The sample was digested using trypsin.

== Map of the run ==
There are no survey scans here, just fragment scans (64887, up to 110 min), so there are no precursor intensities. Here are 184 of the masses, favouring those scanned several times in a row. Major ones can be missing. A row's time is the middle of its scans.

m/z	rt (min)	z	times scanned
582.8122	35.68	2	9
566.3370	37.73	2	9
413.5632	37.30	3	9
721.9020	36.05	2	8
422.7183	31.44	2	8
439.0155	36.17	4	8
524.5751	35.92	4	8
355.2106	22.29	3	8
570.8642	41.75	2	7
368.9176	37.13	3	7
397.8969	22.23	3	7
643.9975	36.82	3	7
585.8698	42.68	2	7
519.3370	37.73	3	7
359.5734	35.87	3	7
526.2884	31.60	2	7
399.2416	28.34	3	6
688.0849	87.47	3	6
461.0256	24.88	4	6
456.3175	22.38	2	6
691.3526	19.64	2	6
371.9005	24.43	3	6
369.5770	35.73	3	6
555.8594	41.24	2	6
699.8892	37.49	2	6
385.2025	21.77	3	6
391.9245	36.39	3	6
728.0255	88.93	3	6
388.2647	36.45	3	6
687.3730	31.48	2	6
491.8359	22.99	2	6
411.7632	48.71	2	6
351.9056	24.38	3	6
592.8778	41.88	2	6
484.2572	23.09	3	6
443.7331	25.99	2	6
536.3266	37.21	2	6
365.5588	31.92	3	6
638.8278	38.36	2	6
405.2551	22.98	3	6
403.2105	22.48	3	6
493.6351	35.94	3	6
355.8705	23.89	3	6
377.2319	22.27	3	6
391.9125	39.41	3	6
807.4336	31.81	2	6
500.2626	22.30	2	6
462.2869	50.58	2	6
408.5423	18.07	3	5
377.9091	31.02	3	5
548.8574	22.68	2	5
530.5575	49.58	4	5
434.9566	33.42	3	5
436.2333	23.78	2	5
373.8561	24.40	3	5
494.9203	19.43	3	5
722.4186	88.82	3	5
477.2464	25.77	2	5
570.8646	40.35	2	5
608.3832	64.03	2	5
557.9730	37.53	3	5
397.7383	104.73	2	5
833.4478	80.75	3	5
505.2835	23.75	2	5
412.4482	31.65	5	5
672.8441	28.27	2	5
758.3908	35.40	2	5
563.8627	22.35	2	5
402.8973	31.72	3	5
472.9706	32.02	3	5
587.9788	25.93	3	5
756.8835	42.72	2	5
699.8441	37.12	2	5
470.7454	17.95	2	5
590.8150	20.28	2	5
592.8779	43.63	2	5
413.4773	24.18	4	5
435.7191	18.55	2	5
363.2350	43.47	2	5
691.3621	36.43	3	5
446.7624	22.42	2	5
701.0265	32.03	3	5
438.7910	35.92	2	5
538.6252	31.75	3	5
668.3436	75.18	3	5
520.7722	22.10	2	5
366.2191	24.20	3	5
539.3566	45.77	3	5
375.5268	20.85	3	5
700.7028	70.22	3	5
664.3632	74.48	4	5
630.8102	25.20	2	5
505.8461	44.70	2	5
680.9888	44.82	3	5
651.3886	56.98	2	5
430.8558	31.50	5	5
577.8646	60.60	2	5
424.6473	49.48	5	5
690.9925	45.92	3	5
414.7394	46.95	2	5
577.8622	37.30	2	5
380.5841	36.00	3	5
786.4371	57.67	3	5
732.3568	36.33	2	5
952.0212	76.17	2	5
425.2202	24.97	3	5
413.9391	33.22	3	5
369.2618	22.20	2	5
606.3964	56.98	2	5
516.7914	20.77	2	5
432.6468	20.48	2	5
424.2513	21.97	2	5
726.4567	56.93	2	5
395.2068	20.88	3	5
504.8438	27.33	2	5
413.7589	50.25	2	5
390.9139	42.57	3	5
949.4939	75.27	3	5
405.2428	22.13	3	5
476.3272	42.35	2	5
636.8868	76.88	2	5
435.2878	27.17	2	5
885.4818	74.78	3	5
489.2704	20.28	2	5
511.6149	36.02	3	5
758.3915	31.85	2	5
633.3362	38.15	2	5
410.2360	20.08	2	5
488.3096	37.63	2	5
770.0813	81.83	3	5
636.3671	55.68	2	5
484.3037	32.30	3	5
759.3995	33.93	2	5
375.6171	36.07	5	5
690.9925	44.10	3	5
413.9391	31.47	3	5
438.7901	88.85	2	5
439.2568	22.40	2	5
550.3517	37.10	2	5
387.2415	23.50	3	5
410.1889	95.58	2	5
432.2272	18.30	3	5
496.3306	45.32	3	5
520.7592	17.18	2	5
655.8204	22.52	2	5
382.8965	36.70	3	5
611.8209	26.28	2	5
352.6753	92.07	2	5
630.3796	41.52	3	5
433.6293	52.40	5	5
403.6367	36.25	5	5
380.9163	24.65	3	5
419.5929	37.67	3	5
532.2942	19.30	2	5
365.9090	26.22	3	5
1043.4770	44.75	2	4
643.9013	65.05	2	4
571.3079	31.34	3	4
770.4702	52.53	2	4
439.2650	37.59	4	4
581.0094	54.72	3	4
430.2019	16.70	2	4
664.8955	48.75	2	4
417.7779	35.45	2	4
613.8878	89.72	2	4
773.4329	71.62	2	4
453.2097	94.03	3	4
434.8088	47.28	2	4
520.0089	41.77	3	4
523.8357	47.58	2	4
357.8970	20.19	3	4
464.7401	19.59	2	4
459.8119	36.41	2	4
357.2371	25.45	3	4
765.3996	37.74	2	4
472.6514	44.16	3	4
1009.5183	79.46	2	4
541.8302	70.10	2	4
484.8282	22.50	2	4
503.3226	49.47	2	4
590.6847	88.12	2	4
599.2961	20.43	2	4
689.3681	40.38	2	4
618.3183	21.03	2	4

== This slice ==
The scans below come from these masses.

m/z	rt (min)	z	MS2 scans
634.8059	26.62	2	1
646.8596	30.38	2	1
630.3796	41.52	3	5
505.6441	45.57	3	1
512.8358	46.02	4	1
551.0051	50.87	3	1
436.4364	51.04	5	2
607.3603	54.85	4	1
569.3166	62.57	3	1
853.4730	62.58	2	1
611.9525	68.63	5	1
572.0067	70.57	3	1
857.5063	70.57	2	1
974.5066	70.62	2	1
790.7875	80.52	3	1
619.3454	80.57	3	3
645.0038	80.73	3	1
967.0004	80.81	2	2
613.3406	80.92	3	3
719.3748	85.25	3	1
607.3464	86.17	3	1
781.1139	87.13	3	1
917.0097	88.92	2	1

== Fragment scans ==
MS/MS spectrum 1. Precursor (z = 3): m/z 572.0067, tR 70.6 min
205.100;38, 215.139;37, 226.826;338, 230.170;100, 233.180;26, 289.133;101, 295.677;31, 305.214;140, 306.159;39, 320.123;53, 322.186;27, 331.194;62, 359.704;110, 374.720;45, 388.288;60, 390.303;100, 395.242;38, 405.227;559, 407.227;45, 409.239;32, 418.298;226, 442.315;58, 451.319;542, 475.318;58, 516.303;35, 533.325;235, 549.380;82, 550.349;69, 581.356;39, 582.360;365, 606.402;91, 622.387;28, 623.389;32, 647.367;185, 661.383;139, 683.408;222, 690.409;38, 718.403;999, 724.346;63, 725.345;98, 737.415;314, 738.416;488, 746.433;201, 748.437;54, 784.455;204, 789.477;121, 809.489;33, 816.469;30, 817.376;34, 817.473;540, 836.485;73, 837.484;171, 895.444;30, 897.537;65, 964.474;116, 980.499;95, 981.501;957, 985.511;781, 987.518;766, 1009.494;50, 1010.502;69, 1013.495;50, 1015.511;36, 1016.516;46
Annotated peaks: 718.403 b4, 451.319 y1, 817.473 b5, 582.360 y2, 533.325 b2, 418.298 b1, 683.408 y3, 784.455 y4, 305.214 intact tag, 661.383 b3, 789.477 a5, 390.303 a1, 897.537 y5, 690.409 a4
Hits:
1. (tmtpro)-IDQGVLTTMK(tmtpro): 99%
Another precursor seems to contribute: (tmtpro)-IGFDVMR, 2+, precursor 571.32. Ions: 306.159 y2, 405.227 y3, 475.318 b2, 622.387 b3, 724.346 y6, 737.415 b4, 836.485 b5

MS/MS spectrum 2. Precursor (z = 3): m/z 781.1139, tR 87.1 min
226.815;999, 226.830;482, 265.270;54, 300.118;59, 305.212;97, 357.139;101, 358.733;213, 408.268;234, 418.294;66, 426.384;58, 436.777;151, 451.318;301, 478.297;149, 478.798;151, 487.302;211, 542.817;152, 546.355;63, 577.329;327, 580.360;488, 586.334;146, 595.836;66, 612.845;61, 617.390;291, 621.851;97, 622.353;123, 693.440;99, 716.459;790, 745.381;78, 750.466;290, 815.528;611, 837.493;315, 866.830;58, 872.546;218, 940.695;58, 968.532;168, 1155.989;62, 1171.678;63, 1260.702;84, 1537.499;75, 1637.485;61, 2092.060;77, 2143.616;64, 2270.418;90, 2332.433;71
Annotated peaks: 716.459 b4, 815.528 b5, 580.360 y2, 837.493 y5, 451.318 y1, 617.390 b3, 750.466 y4, 872.546 b6, 968.532 y6, 693.440 y3, 305.212 intact tag, 1260.702 b10, 418.294 b1, 546.355 b2
Hits:
1. (tmtpro)-IQAVVGTESAIMSGIEK(tmtpro): 99%

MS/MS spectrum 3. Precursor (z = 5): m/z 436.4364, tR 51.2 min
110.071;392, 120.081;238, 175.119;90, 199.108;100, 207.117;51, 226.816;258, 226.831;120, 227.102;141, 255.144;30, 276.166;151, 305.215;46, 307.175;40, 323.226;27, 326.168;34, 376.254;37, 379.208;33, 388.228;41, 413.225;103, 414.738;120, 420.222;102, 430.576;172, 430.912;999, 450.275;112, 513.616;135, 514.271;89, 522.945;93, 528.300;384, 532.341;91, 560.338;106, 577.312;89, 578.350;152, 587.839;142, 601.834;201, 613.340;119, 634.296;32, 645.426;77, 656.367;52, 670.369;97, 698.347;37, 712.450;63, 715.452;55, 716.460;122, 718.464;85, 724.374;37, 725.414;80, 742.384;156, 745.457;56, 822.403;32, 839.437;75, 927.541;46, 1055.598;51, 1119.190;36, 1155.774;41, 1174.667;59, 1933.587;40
Annotated peaks: 110.071 imm(H), 528.300 b6++, 120.081 imm(F), 601.834 b7++, 742.384 y6, 276.166 y2, 227.102 internal-PE, 414.738 b4++, 613.340 y5, 413.225 y3, 420.222 y7++, 199.108 internal-PE-CO, 670.369 b8++, 175.119 y1, 514.271 y4, 839.437 y7, 207.117 y3++, 1055.598 b6, 927.541 b5, 305.215 intact tag, 307.175 y5++, 724.374 y6-H2O, 326.168 y8+++, 822.403 y7-NH3
Hits:
1. (tmtpro)-RFYGVQFHPEVTHTR: 99%

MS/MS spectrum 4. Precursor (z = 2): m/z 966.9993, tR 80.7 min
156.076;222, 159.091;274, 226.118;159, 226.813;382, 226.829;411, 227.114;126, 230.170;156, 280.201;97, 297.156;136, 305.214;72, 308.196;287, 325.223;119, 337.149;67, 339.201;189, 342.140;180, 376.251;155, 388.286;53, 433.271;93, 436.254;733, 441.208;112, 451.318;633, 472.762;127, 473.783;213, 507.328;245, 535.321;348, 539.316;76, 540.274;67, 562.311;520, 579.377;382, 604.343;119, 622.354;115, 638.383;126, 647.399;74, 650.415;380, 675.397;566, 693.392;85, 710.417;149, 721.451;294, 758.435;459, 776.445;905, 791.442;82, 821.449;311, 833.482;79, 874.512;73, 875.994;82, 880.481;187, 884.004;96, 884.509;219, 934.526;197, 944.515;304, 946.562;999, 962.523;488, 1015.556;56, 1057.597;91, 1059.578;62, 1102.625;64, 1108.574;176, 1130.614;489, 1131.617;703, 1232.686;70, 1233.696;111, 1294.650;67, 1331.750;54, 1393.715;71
Annotated peaks: 159.091 imm(W), 156.076 y1, 880.481 b6, 342.140 y3, 1108.574 b8, 638.383 b3, 227.114 y2, 441.208 y4, 539.316 b2, 305.214 intact tag, 1393.715 b10, 540.274 y5, 1294.650 b9
Hits:
1. (tmtpro)-YAVGQGPMWVVVN(deam)AH: 90%

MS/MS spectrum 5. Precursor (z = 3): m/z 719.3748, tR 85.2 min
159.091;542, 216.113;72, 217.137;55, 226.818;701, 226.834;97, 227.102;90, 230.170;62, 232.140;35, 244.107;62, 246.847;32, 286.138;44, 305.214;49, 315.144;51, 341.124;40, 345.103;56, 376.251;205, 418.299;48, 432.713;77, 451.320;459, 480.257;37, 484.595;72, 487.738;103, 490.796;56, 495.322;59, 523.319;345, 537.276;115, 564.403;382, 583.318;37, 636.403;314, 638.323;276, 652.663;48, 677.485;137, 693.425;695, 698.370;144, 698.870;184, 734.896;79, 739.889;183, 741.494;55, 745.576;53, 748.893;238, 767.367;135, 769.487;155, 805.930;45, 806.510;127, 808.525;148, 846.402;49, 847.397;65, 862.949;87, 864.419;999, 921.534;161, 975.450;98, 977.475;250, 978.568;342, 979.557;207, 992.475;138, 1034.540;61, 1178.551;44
Annotated peaks: 864.419 y8, 693.425 b4, 159.091 imm(W), 523.319 b2, 636.403 b3, 638.323 y6, 376.251 b1, 921.534 b6, 992.475 y9, 767.367 y7, 806.510 b5, 537.276 y5, 487.738 y9-H2O++, 975.450 y9-NH3, 227.102 internal-PE, 432.713 y8++, 216.113 internal-GW-CO, 847.397 y8-NH3, 244.107 internal-GW, 495.322 a2, 315.144 internal-WQ, 305.214 intact tag, 846.402 y8-H2O, 1178.551 y10, 286.138 internal-GID, 480.257 y4, 232.140 y2
Hits:
1. (tmtpro)-AFIGIDGWQPETGFTGR: 99%

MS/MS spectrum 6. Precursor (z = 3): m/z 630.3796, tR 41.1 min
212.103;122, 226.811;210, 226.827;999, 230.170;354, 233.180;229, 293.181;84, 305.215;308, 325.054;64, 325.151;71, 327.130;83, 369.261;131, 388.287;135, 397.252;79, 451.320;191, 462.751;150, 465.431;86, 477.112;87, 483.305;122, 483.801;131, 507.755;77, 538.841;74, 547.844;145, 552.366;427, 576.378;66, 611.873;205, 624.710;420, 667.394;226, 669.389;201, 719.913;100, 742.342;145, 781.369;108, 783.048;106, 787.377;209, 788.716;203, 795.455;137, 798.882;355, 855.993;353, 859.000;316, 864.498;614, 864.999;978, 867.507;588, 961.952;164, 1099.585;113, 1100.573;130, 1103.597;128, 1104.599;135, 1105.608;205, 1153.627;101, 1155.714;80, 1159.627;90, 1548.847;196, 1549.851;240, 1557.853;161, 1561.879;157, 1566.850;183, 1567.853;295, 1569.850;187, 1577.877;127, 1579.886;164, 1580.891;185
Annotated peaks: nothing assigned
Hits: no reliable match

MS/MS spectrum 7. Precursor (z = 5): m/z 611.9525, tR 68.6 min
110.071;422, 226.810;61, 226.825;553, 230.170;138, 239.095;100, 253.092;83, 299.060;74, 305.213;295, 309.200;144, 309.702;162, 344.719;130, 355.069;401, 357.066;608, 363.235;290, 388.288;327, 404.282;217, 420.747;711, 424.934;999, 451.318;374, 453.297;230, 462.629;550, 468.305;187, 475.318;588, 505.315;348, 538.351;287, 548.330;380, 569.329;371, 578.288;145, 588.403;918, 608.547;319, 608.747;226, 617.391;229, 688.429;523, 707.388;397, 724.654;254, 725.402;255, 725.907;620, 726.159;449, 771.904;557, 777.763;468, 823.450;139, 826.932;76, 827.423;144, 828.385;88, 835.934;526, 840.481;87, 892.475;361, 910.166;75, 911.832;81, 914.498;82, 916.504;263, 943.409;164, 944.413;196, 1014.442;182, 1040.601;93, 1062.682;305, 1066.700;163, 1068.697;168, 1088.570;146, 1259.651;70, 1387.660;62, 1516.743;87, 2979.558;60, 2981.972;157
Annotated peaks: 424.934 b6+++, 588.403 b3, 420.747 b5++, 475.318 b2, 771.904 y10++, 462.629 b7+++, 835.934 y11++, 777.763 y14+++, 110.071 imm(H), 707.388 y9++, 548.330 b9+++, 451.318 y1, 569.329 y7++, 892.475 y12++, 505.315 b8+++, 608.547 p-NH3^5, 305.213 intact tag, 363.235 b4++, 538.351 y2, 608.747 p-NH3^5 isotope, 404.282 b1, 827.423 y11-NH3++, 823.450 y15+++, 840.481 b5, 253.092 internal-HD, 826.932 y11-H2O++
Hits:
1. (tmtpro)-VALHDK(tmtpro)LQEFESRNELSK(tmtpro): 99%

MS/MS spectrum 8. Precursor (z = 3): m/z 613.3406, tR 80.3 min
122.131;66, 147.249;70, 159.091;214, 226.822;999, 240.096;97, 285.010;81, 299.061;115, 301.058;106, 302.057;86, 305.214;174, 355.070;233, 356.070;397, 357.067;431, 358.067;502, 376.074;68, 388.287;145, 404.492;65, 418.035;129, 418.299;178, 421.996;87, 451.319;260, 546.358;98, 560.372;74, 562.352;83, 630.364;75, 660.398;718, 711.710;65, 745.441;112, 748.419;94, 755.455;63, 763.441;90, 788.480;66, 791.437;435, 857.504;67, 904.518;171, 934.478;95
Annotated peaks: 660.398 b4, 791.437 b5, 451.319 y1, 159.091 imm(W), 418.299 b1, 305.214 intact tag, 904.518 b6, 546.358 b3, 934.478 y5, 748.419 y4, 763.441 a5, 562.352 y2-H2O
Hits:
1. (tmtpro)-IGANMIWD(-h2o)AEK(tmtpro): 50%
2. (tmtpro)-IGANMIWDAE(-h2o)K(tmtpro): 40%
Same sequence; the site is what is uncertain.

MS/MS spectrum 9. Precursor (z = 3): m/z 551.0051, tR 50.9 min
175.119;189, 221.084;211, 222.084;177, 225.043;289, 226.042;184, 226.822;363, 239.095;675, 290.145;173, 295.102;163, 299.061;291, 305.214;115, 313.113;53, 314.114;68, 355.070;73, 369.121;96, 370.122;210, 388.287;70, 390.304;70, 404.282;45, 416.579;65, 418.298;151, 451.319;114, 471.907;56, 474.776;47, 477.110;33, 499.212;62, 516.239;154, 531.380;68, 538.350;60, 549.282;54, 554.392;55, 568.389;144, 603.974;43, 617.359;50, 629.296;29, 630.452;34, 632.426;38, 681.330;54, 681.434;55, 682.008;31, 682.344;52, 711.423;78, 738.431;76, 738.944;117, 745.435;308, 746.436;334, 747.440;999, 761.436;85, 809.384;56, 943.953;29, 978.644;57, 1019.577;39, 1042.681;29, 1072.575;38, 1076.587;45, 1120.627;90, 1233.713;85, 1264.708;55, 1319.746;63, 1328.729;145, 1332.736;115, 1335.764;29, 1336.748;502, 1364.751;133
Annotated peaks: 175.119 y1, 290.145 y2, 516.239 y4, 418.298 b1, 568.389 b5++, 738.944 b8++, 305.214 intact tag, 1120.627 y7, 1233.713 y8, 390.304 a1, 531.380 b2, 499.212 y4-NH3, 681.434 b7++, 617.359 y8++, 474.776 y5++, 1019.577 y6, 632.426 b3
Hits:
1. (tmtpro)-IITAK(tmtpro)PEDR: 99%

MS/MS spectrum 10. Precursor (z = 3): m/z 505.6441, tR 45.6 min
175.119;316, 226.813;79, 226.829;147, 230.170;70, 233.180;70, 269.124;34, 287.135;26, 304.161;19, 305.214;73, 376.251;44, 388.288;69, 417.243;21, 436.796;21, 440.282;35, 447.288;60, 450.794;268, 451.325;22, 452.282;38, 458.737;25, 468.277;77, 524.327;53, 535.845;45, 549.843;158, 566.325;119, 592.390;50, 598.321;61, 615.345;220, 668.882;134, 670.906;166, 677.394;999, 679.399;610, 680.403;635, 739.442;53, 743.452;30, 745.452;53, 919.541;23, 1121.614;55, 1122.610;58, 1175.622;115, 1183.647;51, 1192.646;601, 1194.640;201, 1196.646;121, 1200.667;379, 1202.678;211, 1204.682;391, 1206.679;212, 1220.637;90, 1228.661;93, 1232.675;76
Annotated peaks: 175.119 y1, 450.794 b2++, 615.345 y5, 670.906 b6++, 549.843 b4++, 468.277 b1, 305.214 intact tag, 598.321 y5-NH3, 524.327 y6++, 440.282 a1, 287.135 y2-NH3, 417.243 y3, 304.161 y2
Hits:
1. (tmtpro)-YK(tmtpro)PTIER: 98%

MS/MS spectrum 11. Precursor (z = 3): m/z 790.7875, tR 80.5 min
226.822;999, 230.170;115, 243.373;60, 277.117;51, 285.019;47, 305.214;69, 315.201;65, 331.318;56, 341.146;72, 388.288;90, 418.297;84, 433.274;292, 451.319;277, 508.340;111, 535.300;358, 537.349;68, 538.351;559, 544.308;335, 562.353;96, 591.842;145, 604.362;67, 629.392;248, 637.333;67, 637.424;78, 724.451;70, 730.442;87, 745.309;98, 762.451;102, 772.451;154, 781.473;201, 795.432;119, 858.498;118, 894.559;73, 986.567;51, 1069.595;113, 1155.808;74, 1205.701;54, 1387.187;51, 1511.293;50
Annotated peaks: 538.351 y2, 433.274 b1, 451.319 y1, 629.392 b3, 781.473 y5, 858.498 b5, 1069.595 b7-H2O, 730.442 b4, 637.424 y3, 894.559 y6, 724.451 y4, 305.214 intact tag, 986.567 b6
Hits:
1. (tmtpro)-QPVTQQTLFELGSVSK(tmtpro): 99%

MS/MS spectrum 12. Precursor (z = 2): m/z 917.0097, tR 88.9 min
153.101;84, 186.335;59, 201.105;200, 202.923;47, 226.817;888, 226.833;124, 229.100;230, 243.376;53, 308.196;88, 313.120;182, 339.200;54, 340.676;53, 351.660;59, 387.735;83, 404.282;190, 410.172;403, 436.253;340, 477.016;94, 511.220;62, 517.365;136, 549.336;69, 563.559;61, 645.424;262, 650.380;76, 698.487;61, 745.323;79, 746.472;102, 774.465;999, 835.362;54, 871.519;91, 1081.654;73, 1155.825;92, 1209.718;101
Annotated peaks: 774.465 b4, 410.172 y3, 436.253 internal-PPLQ, 645.424 b3, 229.100 internal-PM, 201.105 internal-PM-CO, 404.282 b1, 313.120 y2, 517.365 b2, 746.472 a4, 1209.718 b8, 871.519 b5, 308.196 internal-PPL, 650.380 internal-PPLQLT, 1081.654 b7, 549.336 internal-PPLQL, 511.220 y4, 339.200 internal-PLQ
Hits:
1. (tmtpro)-VLQEPPLQLTPMY: 99%

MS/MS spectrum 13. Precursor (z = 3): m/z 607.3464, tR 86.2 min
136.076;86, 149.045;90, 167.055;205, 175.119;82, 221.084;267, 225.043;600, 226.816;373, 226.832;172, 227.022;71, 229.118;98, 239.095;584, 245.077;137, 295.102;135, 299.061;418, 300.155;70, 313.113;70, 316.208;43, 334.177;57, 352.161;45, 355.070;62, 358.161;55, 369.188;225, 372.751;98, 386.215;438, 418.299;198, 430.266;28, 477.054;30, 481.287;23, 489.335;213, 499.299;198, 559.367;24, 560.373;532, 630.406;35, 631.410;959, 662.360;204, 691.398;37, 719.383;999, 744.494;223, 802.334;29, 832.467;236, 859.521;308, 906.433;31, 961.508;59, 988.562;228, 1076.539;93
Annotated peaks: 719.383 y6, 631.410 b4, 560.373 b3, 386.215 y3, 859.521 b6, 832.467 y7, 988.562 b7, 369.188 y3-NH3, 744.494 b5, 489.335 b2, 662.360 y5, 418.299 b1, 499.299 y4, 245.077 internal-DE, 229.118 internal-LD, 1076.539 y9, 136.076 imm(Y), 175.119 y1, 300.155 internal-ALD, 961.508 y8, 334.177 internal-LGY, 358.161 internal-LDE, 481.287 y4-H2O
Hits:
1. (tmtpro)-IAAALDELGYIPNR: 99%

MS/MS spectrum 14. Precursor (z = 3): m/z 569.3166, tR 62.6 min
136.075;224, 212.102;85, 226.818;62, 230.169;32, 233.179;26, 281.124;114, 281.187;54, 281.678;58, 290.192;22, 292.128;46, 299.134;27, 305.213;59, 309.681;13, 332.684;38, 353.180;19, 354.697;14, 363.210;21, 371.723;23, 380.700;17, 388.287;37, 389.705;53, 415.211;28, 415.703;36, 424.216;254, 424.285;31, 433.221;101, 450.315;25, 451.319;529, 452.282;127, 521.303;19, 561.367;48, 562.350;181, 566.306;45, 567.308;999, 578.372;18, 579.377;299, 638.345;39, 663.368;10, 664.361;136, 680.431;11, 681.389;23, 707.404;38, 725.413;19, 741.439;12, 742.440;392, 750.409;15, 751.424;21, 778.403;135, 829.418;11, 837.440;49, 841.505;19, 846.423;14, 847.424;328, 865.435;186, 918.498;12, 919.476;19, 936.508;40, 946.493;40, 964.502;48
Annotated peaks: 567.308 b2, 451.319 y1, 742.440 y3, 847.424 b5-H2O, 579.377 y2, 136.075 imm(Y), 865.435 b5, 562.350 y2-NH3, 664.361 b3, 778.403 b4, 452.282 b1, 281.124 internal-PNS-H2O, 212.102 internal-PN, 305.213 intact tag, 281.678 y2-NH3++, 837.440 a5, 561.367 y2-H2O, 964.502 b6, 292.128 internal-YQ, 946.493 b6-H2O, 936.508 a6, 424.285 a1, 299.134 internal-PNS, 371.723 y3++, 290.192 y2++, 363.210 y3-NH3++, 725.413 y3-NH3, 841.505 y4, 750.409 a4
Hits:
1. (tmtpro)-FDPNSVYQK(tmtpro): 99%

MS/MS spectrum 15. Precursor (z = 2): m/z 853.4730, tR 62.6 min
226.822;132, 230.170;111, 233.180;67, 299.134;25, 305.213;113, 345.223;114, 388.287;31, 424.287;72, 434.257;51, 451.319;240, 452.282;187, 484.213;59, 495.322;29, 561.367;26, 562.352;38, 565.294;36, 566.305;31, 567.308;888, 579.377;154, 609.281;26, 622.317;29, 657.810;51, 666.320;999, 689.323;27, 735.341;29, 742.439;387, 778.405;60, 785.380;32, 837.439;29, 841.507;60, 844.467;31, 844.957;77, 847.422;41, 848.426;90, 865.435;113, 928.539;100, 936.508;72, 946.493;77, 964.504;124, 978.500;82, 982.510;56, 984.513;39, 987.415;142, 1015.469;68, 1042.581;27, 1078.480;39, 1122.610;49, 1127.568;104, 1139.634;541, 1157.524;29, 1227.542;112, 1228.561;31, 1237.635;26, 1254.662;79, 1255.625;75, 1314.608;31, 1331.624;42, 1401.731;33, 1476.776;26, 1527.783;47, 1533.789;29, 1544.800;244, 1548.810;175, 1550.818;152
Same neutral mass as scan 14, at another charge and at about the same time. The peaks in common include that scan's b2, b4, b5, b6, y1, y2, y3 and y4.
Annotated peaks: 567.308 b2, 1139.634 y7, 742.439 y3, 451.319 y1, 452.282 b1, 579.377 y2, 964.504 b6, 865.435 b5, 305.213 intact tag, 1127.568 b7, 928.539 y5, 1254.662 y8, 946.493 b6-H2O, 844.957 p-NH3++, 1255.625 b8, 424.287 a1, 936.508 a6, 778.405 b4, 841.507 y4, 1122.610 y7-NH3, 847.422 b5-H2O, 562.352 y2-NH3, 844.467 p-H2O++, 837.439 a5, 689.323 internal-PNSVYQ, 1042.581 y6, 561.367 y2-H2O, 299.134 internal-PNS
Hits:
1. (tmtpro)-FDPNSVYQK(tmtpro): 99%
Another precursor seems to contribute: (tmtpro)-EMGYTEPDPRDDLSGMDVAR, 3+, precursor 853.40. Ions: 345.223 y3, 565.294 b2, 622.317 b3, 735.341 y7, 785.380 b4, 848.426 y8, 1015.469 b6, 1078.480 y10, 1227.542 b8, 1331.624 y12

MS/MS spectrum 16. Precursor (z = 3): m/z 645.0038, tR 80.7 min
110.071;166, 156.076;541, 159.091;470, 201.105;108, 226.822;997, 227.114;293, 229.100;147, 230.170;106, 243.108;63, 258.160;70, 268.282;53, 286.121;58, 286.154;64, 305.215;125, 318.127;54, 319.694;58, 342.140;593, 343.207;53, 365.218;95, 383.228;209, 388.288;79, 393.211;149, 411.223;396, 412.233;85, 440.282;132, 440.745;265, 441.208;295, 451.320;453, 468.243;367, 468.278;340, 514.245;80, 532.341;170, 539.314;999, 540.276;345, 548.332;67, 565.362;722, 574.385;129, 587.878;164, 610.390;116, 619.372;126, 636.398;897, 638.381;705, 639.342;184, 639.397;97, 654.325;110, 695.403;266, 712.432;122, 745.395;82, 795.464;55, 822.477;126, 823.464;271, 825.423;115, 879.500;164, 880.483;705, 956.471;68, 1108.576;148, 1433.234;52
The same neutral mass as scan 4, at another charge and at about the same time. Shared peaks include scan 4's b3, b6, b8, y1, y2, y3, y4 and y5.
Annotated peaks: 539.314 b2, 638.381 b3, 880.483 b6, 342.140 y3, 156.076 y1, 159.091 imm(W), 540.276 y5, 468.278 b1, 441.208 y4, 227.114 y2, 823.464 b5, 695.403 b4, 639.342 y6, 110.071 imm(H), 1108.576 b8, 229.100 internal-PM, 440.282 a1, 305.215 intact tag, 610.390 a3, 825.423 y7, 201.105 internal-PM-CO, 514.245 internal-PMWV, 258.160 internal-WV-CO, 956.471 y8, 286.154 internal-WV, 243.108 internal-GQG, 286.121 internal-GPM, 795.464 a5, 318.127 internal-MW
Hits:
1. (tmtpro)-YAVGQGPMWVVVN(deam)AH: 99%

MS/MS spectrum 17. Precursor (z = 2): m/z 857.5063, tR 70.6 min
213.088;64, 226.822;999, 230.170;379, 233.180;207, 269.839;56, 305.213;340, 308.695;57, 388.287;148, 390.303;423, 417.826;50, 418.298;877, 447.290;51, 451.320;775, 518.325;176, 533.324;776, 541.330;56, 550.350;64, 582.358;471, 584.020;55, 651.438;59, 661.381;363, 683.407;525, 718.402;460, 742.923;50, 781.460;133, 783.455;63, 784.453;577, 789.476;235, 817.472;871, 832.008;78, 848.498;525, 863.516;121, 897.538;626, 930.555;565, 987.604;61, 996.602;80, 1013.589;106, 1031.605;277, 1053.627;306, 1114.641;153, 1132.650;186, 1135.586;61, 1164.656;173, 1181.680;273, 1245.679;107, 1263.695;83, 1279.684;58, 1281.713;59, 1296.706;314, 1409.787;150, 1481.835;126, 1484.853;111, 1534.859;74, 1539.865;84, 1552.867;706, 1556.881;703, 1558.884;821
The same neutral mass as scan 1, in a different charge state and at about the same time. The peaks in common include that scan's b3, b4, b5, y1, y2, y3, y4 and y5.
Annotated peaks: 418.298 b1, 817.472 b5, 533.324 b2, 451.320 y1, 897.538 y5, 784.453 y4, 930.555 b6, 683.407 y3, 848.498 p-H2O++, 582.358 y2, 718.402 b4, 390.303 a1, 661.381 b3, 305.213 intact tag, 1296.706 y9, 1053.627 y7, 1031.605 b7, 1181.680 y8, 789.476 a5, 1132.650 b8, 1164.656 y8-NH3, 1114.641 b8-H2O, 1245.679 b9-H2O, 1013.589 b7-H2O, 1263.695 b9, 996.602 y6, 1279.684 y9-NH3
Hits:
1. (tmtpro)-IDQGVLTTMK(tmtpro): 99%

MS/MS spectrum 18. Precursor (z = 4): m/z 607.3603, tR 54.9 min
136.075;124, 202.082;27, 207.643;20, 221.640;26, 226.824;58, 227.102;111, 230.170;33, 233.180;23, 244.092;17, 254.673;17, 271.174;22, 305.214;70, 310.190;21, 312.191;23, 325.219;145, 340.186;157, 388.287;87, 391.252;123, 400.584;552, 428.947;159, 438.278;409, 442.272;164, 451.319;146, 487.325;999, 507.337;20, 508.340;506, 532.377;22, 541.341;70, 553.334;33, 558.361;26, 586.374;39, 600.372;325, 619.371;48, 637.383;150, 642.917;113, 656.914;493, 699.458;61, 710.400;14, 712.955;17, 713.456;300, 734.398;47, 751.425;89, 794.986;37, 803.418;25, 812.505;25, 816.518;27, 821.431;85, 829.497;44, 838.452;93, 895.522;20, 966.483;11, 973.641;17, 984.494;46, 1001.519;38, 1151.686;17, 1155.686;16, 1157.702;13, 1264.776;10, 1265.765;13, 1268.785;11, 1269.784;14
Annotated peaks: 487.325 b3++, 400.584 b5+++, 508.340 y2, 656.914 b6++, 438.278 b6+++, 600.372 b5++, 713.456 b7++, 442.272 b1, 340.186 internal-PEL, 637.383 y3, 451.319 y1, 325.219 b3+++, 136.075 imm(Y), 227.102 internal-PE, 838.452 y5, 751.425 y4, 821.431 y5-NH3, 541.341 b2, 305.214 intact tag, 619.371 y3-H2O, 734.398 y4-NH3, 984.494 y6-NH3, 829.497 b9-H2O++, 1001.519 y6, 794.986 b8++, 202.082 internal-SN, 221.640 b1++, 532.377 internal-VK(tmtpro), 271.174 b2++, 310.190 y3-H2O++, 895.522 b10++, 244.092 internal-NE, 254.673 y2++, 973.641 b3
Hits:
1. (tmtpro)-HVK(tmtpro)PELIYSNEGK(tmtpro): 99%

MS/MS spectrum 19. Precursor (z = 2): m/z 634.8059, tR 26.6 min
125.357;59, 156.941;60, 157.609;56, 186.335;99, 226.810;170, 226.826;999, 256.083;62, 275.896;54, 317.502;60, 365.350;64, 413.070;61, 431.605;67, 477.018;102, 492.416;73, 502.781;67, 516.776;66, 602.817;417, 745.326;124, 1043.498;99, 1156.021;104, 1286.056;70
Annotated peaks: nothing assigned
Hits: unassigned

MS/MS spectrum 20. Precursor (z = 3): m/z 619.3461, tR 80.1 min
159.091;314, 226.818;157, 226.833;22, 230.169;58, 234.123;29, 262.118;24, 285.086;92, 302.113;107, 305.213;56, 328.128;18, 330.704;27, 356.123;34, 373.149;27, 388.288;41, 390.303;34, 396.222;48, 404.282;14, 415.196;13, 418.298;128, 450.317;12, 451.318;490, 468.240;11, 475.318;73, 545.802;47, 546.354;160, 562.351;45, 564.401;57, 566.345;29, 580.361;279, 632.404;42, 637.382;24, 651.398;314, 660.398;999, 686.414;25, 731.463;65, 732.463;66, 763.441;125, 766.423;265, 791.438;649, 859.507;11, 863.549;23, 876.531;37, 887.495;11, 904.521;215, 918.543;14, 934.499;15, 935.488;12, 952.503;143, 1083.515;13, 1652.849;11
Annotated peaks: 660.398 b4, 791.438 b5, 451.318 y1, 651.398 y3, 159.091 imm(W), 580.361 y2, 766.423 y4, 904.521 b6, 546.354 b3, 952.503 y5, 418.298 b1, 763.441 a5, 302.113 internal-WD, 475.318 b2, 305.213 intact tag, 562.351 y2-H2O, 632.404 a4, 876.531 a6, 390.303 a1, 373.149 internal-WDA, 934.499 y5-H2O, 415.196 internal-IWD, 468.240 y5-NH3++, 887.495 b6-NH3
Hits:
1. (tmtpro)-IGANMIWDAEK(tmtpro): 99%

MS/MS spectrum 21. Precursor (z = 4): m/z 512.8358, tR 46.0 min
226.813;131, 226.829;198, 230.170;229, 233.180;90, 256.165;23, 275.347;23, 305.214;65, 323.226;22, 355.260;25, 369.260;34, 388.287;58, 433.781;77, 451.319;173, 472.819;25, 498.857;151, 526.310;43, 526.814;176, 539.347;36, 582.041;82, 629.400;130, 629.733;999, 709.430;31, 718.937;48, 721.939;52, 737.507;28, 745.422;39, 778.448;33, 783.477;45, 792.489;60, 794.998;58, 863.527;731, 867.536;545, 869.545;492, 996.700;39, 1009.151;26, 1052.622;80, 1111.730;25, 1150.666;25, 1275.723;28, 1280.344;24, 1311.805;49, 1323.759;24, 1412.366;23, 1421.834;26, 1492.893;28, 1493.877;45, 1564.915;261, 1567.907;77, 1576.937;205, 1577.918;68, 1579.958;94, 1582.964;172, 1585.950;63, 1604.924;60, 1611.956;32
Annotated peaks: 526.814 b4++, 451.319 y1, 498.857 y3++, 1052.622 b4, 433.781 b2++, 305.214 intact tag, 1311.805 y6, 996.700 y3, 369.260 b1++, 737.507 b1, 1111.730 y4
Hits:
1. (tmtpro)-K(tmtpro)EADLK(tmtpro)K(tmtpro): 90%

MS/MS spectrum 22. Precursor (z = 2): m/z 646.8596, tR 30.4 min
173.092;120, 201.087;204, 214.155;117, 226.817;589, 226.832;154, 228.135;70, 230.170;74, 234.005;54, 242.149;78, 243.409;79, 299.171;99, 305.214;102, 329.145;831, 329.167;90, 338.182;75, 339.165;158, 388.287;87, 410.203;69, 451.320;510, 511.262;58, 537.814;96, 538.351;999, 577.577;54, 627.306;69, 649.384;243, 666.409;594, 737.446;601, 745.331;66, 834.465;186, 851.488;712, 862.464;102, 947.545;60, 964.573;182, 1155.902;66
Annotated peaks: 538.351 y2, 329.145 b3, 851.488 y5, 737.446 y4, 666.409 y3, 451.320 y1, 649.384 y3-NH3, 201.087 b2, 834.465 y5-NH3, 964.573 y6, 173.092 a2, 214.155 internal-QI-CO, 305.214 intact tag, 299.171 internal-INA, 537.814 y7-H2O++, 242.149 internal-QI, 228.135 internal-IN, 627.306 b6, 947.545 y6-NH3
Hits:
1. AEQINAQSK(tmtpro): 99%

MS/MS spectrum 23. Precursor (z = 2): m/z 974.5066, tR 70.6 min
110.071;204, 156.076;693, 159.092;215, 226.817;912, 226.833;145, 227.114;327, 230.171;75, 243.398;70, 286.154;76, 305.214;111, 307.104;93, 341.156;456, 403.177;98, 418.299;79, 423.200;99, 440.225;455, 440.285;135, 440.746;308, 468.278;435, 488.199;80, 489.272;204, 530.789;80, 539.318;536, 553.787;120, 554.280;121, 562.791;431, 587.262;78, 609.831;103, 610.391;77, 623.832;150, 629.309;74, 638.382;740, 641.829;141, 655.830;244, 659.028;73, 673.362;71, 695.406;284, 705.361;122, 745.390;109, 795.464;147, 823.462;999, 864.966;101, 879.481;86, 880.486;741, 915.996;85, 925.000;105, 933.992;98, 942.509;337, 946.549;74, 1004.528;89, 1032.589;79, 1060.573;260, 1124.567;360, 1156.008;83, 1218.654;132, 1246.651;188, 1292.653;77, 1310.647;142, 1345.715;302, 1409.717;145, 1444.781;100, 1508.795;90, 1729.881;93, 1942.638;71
Relative to scan 16, this peptide measures about 15.01 Da heavier. The peaks in common include that scan's b1, b2, b3, b4, b5, b6, y1 and y2.
Annotated peaks: 823.462 b5, 880.486 b6, 638.382 b3, 156.076 y1, 539.318 b2, 341.156 y3, 440.225 y4, 468.278 b1, 1124.567 b8, 942.509 p-CH4SO++, 227.114 y2, 1345.715 b10-CH4SO, 695.406 b4, 1060.573 b8-CH4SO, 159.092 imm(W), 110.071 imm(H), 1246.651 b9-CH4SO, 795.464 a5, 1409.717 b10, 1310.647 b9, 440.285 a1, 705.361 y13++, 305.214 intact tag, 1444.781 b11-CH4SO, 423.200 y4-NH3, 1508.795 b11, 1004.528 y9-CH4SO, 488.199 internal-GPM(ox)W, 1292.653 b9-H2O, 610.391 a3, 286.154 internal-WV, 629.309 internal-PM(ox)WVV
Hits:
1. (tmtpro)-YAVGQGPM(ox)WVVVNAH: 99%

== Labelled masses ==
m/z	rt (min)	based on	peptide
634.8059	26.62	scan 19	unknown
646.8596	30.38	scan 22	AEQINAQSK(tmtpro)
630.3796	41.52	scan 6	unknown
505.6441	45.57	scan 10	(tmtpro)-YK(tmtpro)PTIER
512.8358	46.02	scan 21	(tmtpro)-K(tmtpro)EADLK(tmtpro)K(tmtpro)
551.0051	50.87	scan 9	(tmtpro)-IITAK(tmtpro)PEDR
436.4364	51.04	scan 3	(tmtpro)-RFYGVQFHPEVTHTR
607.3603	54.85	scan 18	(tmtpro)-HVK(tmtpro)PELIYSNEGK(tmtpro)
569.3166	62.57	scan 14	(tmtpro)-FDPNSVYQK(tmtpro)
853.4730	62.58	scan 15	(tmtpro)-FDPNSVYQK(tmtpro)
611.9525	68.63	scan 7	(tmtpro)-VALHDK(tmtpro)LQEFESRNELSK(tmtpro)
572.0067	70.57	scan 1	(tmtpro)-IDQGVLTTMK(tmtpro)
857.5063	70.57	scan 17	(tmtpro)-IDQGVLTTMK(tmtpro)
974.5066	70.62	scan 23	(tmtpro)-YAVGQGPM(ox)WVVVNAH
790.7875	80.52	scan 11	(tmtpro)-QPVTQQTLFELGSVSK(tmtpro)
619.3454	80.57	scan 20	(tmtpro)-IGANMIWDAEK(tmtpro)
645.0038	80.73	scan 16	(tmtpro)-YAVGQGPMWVVVN(deam)AH
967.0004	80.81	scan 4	(tmtpro)-YAVGQGPMWVVVN(deam)AH
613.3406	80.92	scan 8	(tmtpro)-IGANMIWD(-h2o)AEK(tmtpro) (site uncertain)
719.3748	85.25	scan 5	(tmtpro)-AFIGIDGWQPETGFTGR
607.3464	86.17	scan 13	(tmtpro)-IAAALDELGYIPNR
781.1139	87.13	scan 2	(tmtpro)-IQAVVGTESAIMSGIEK(tmtpro)
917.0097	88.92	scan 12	(tmtpro)-VLQEPPLQLTPMY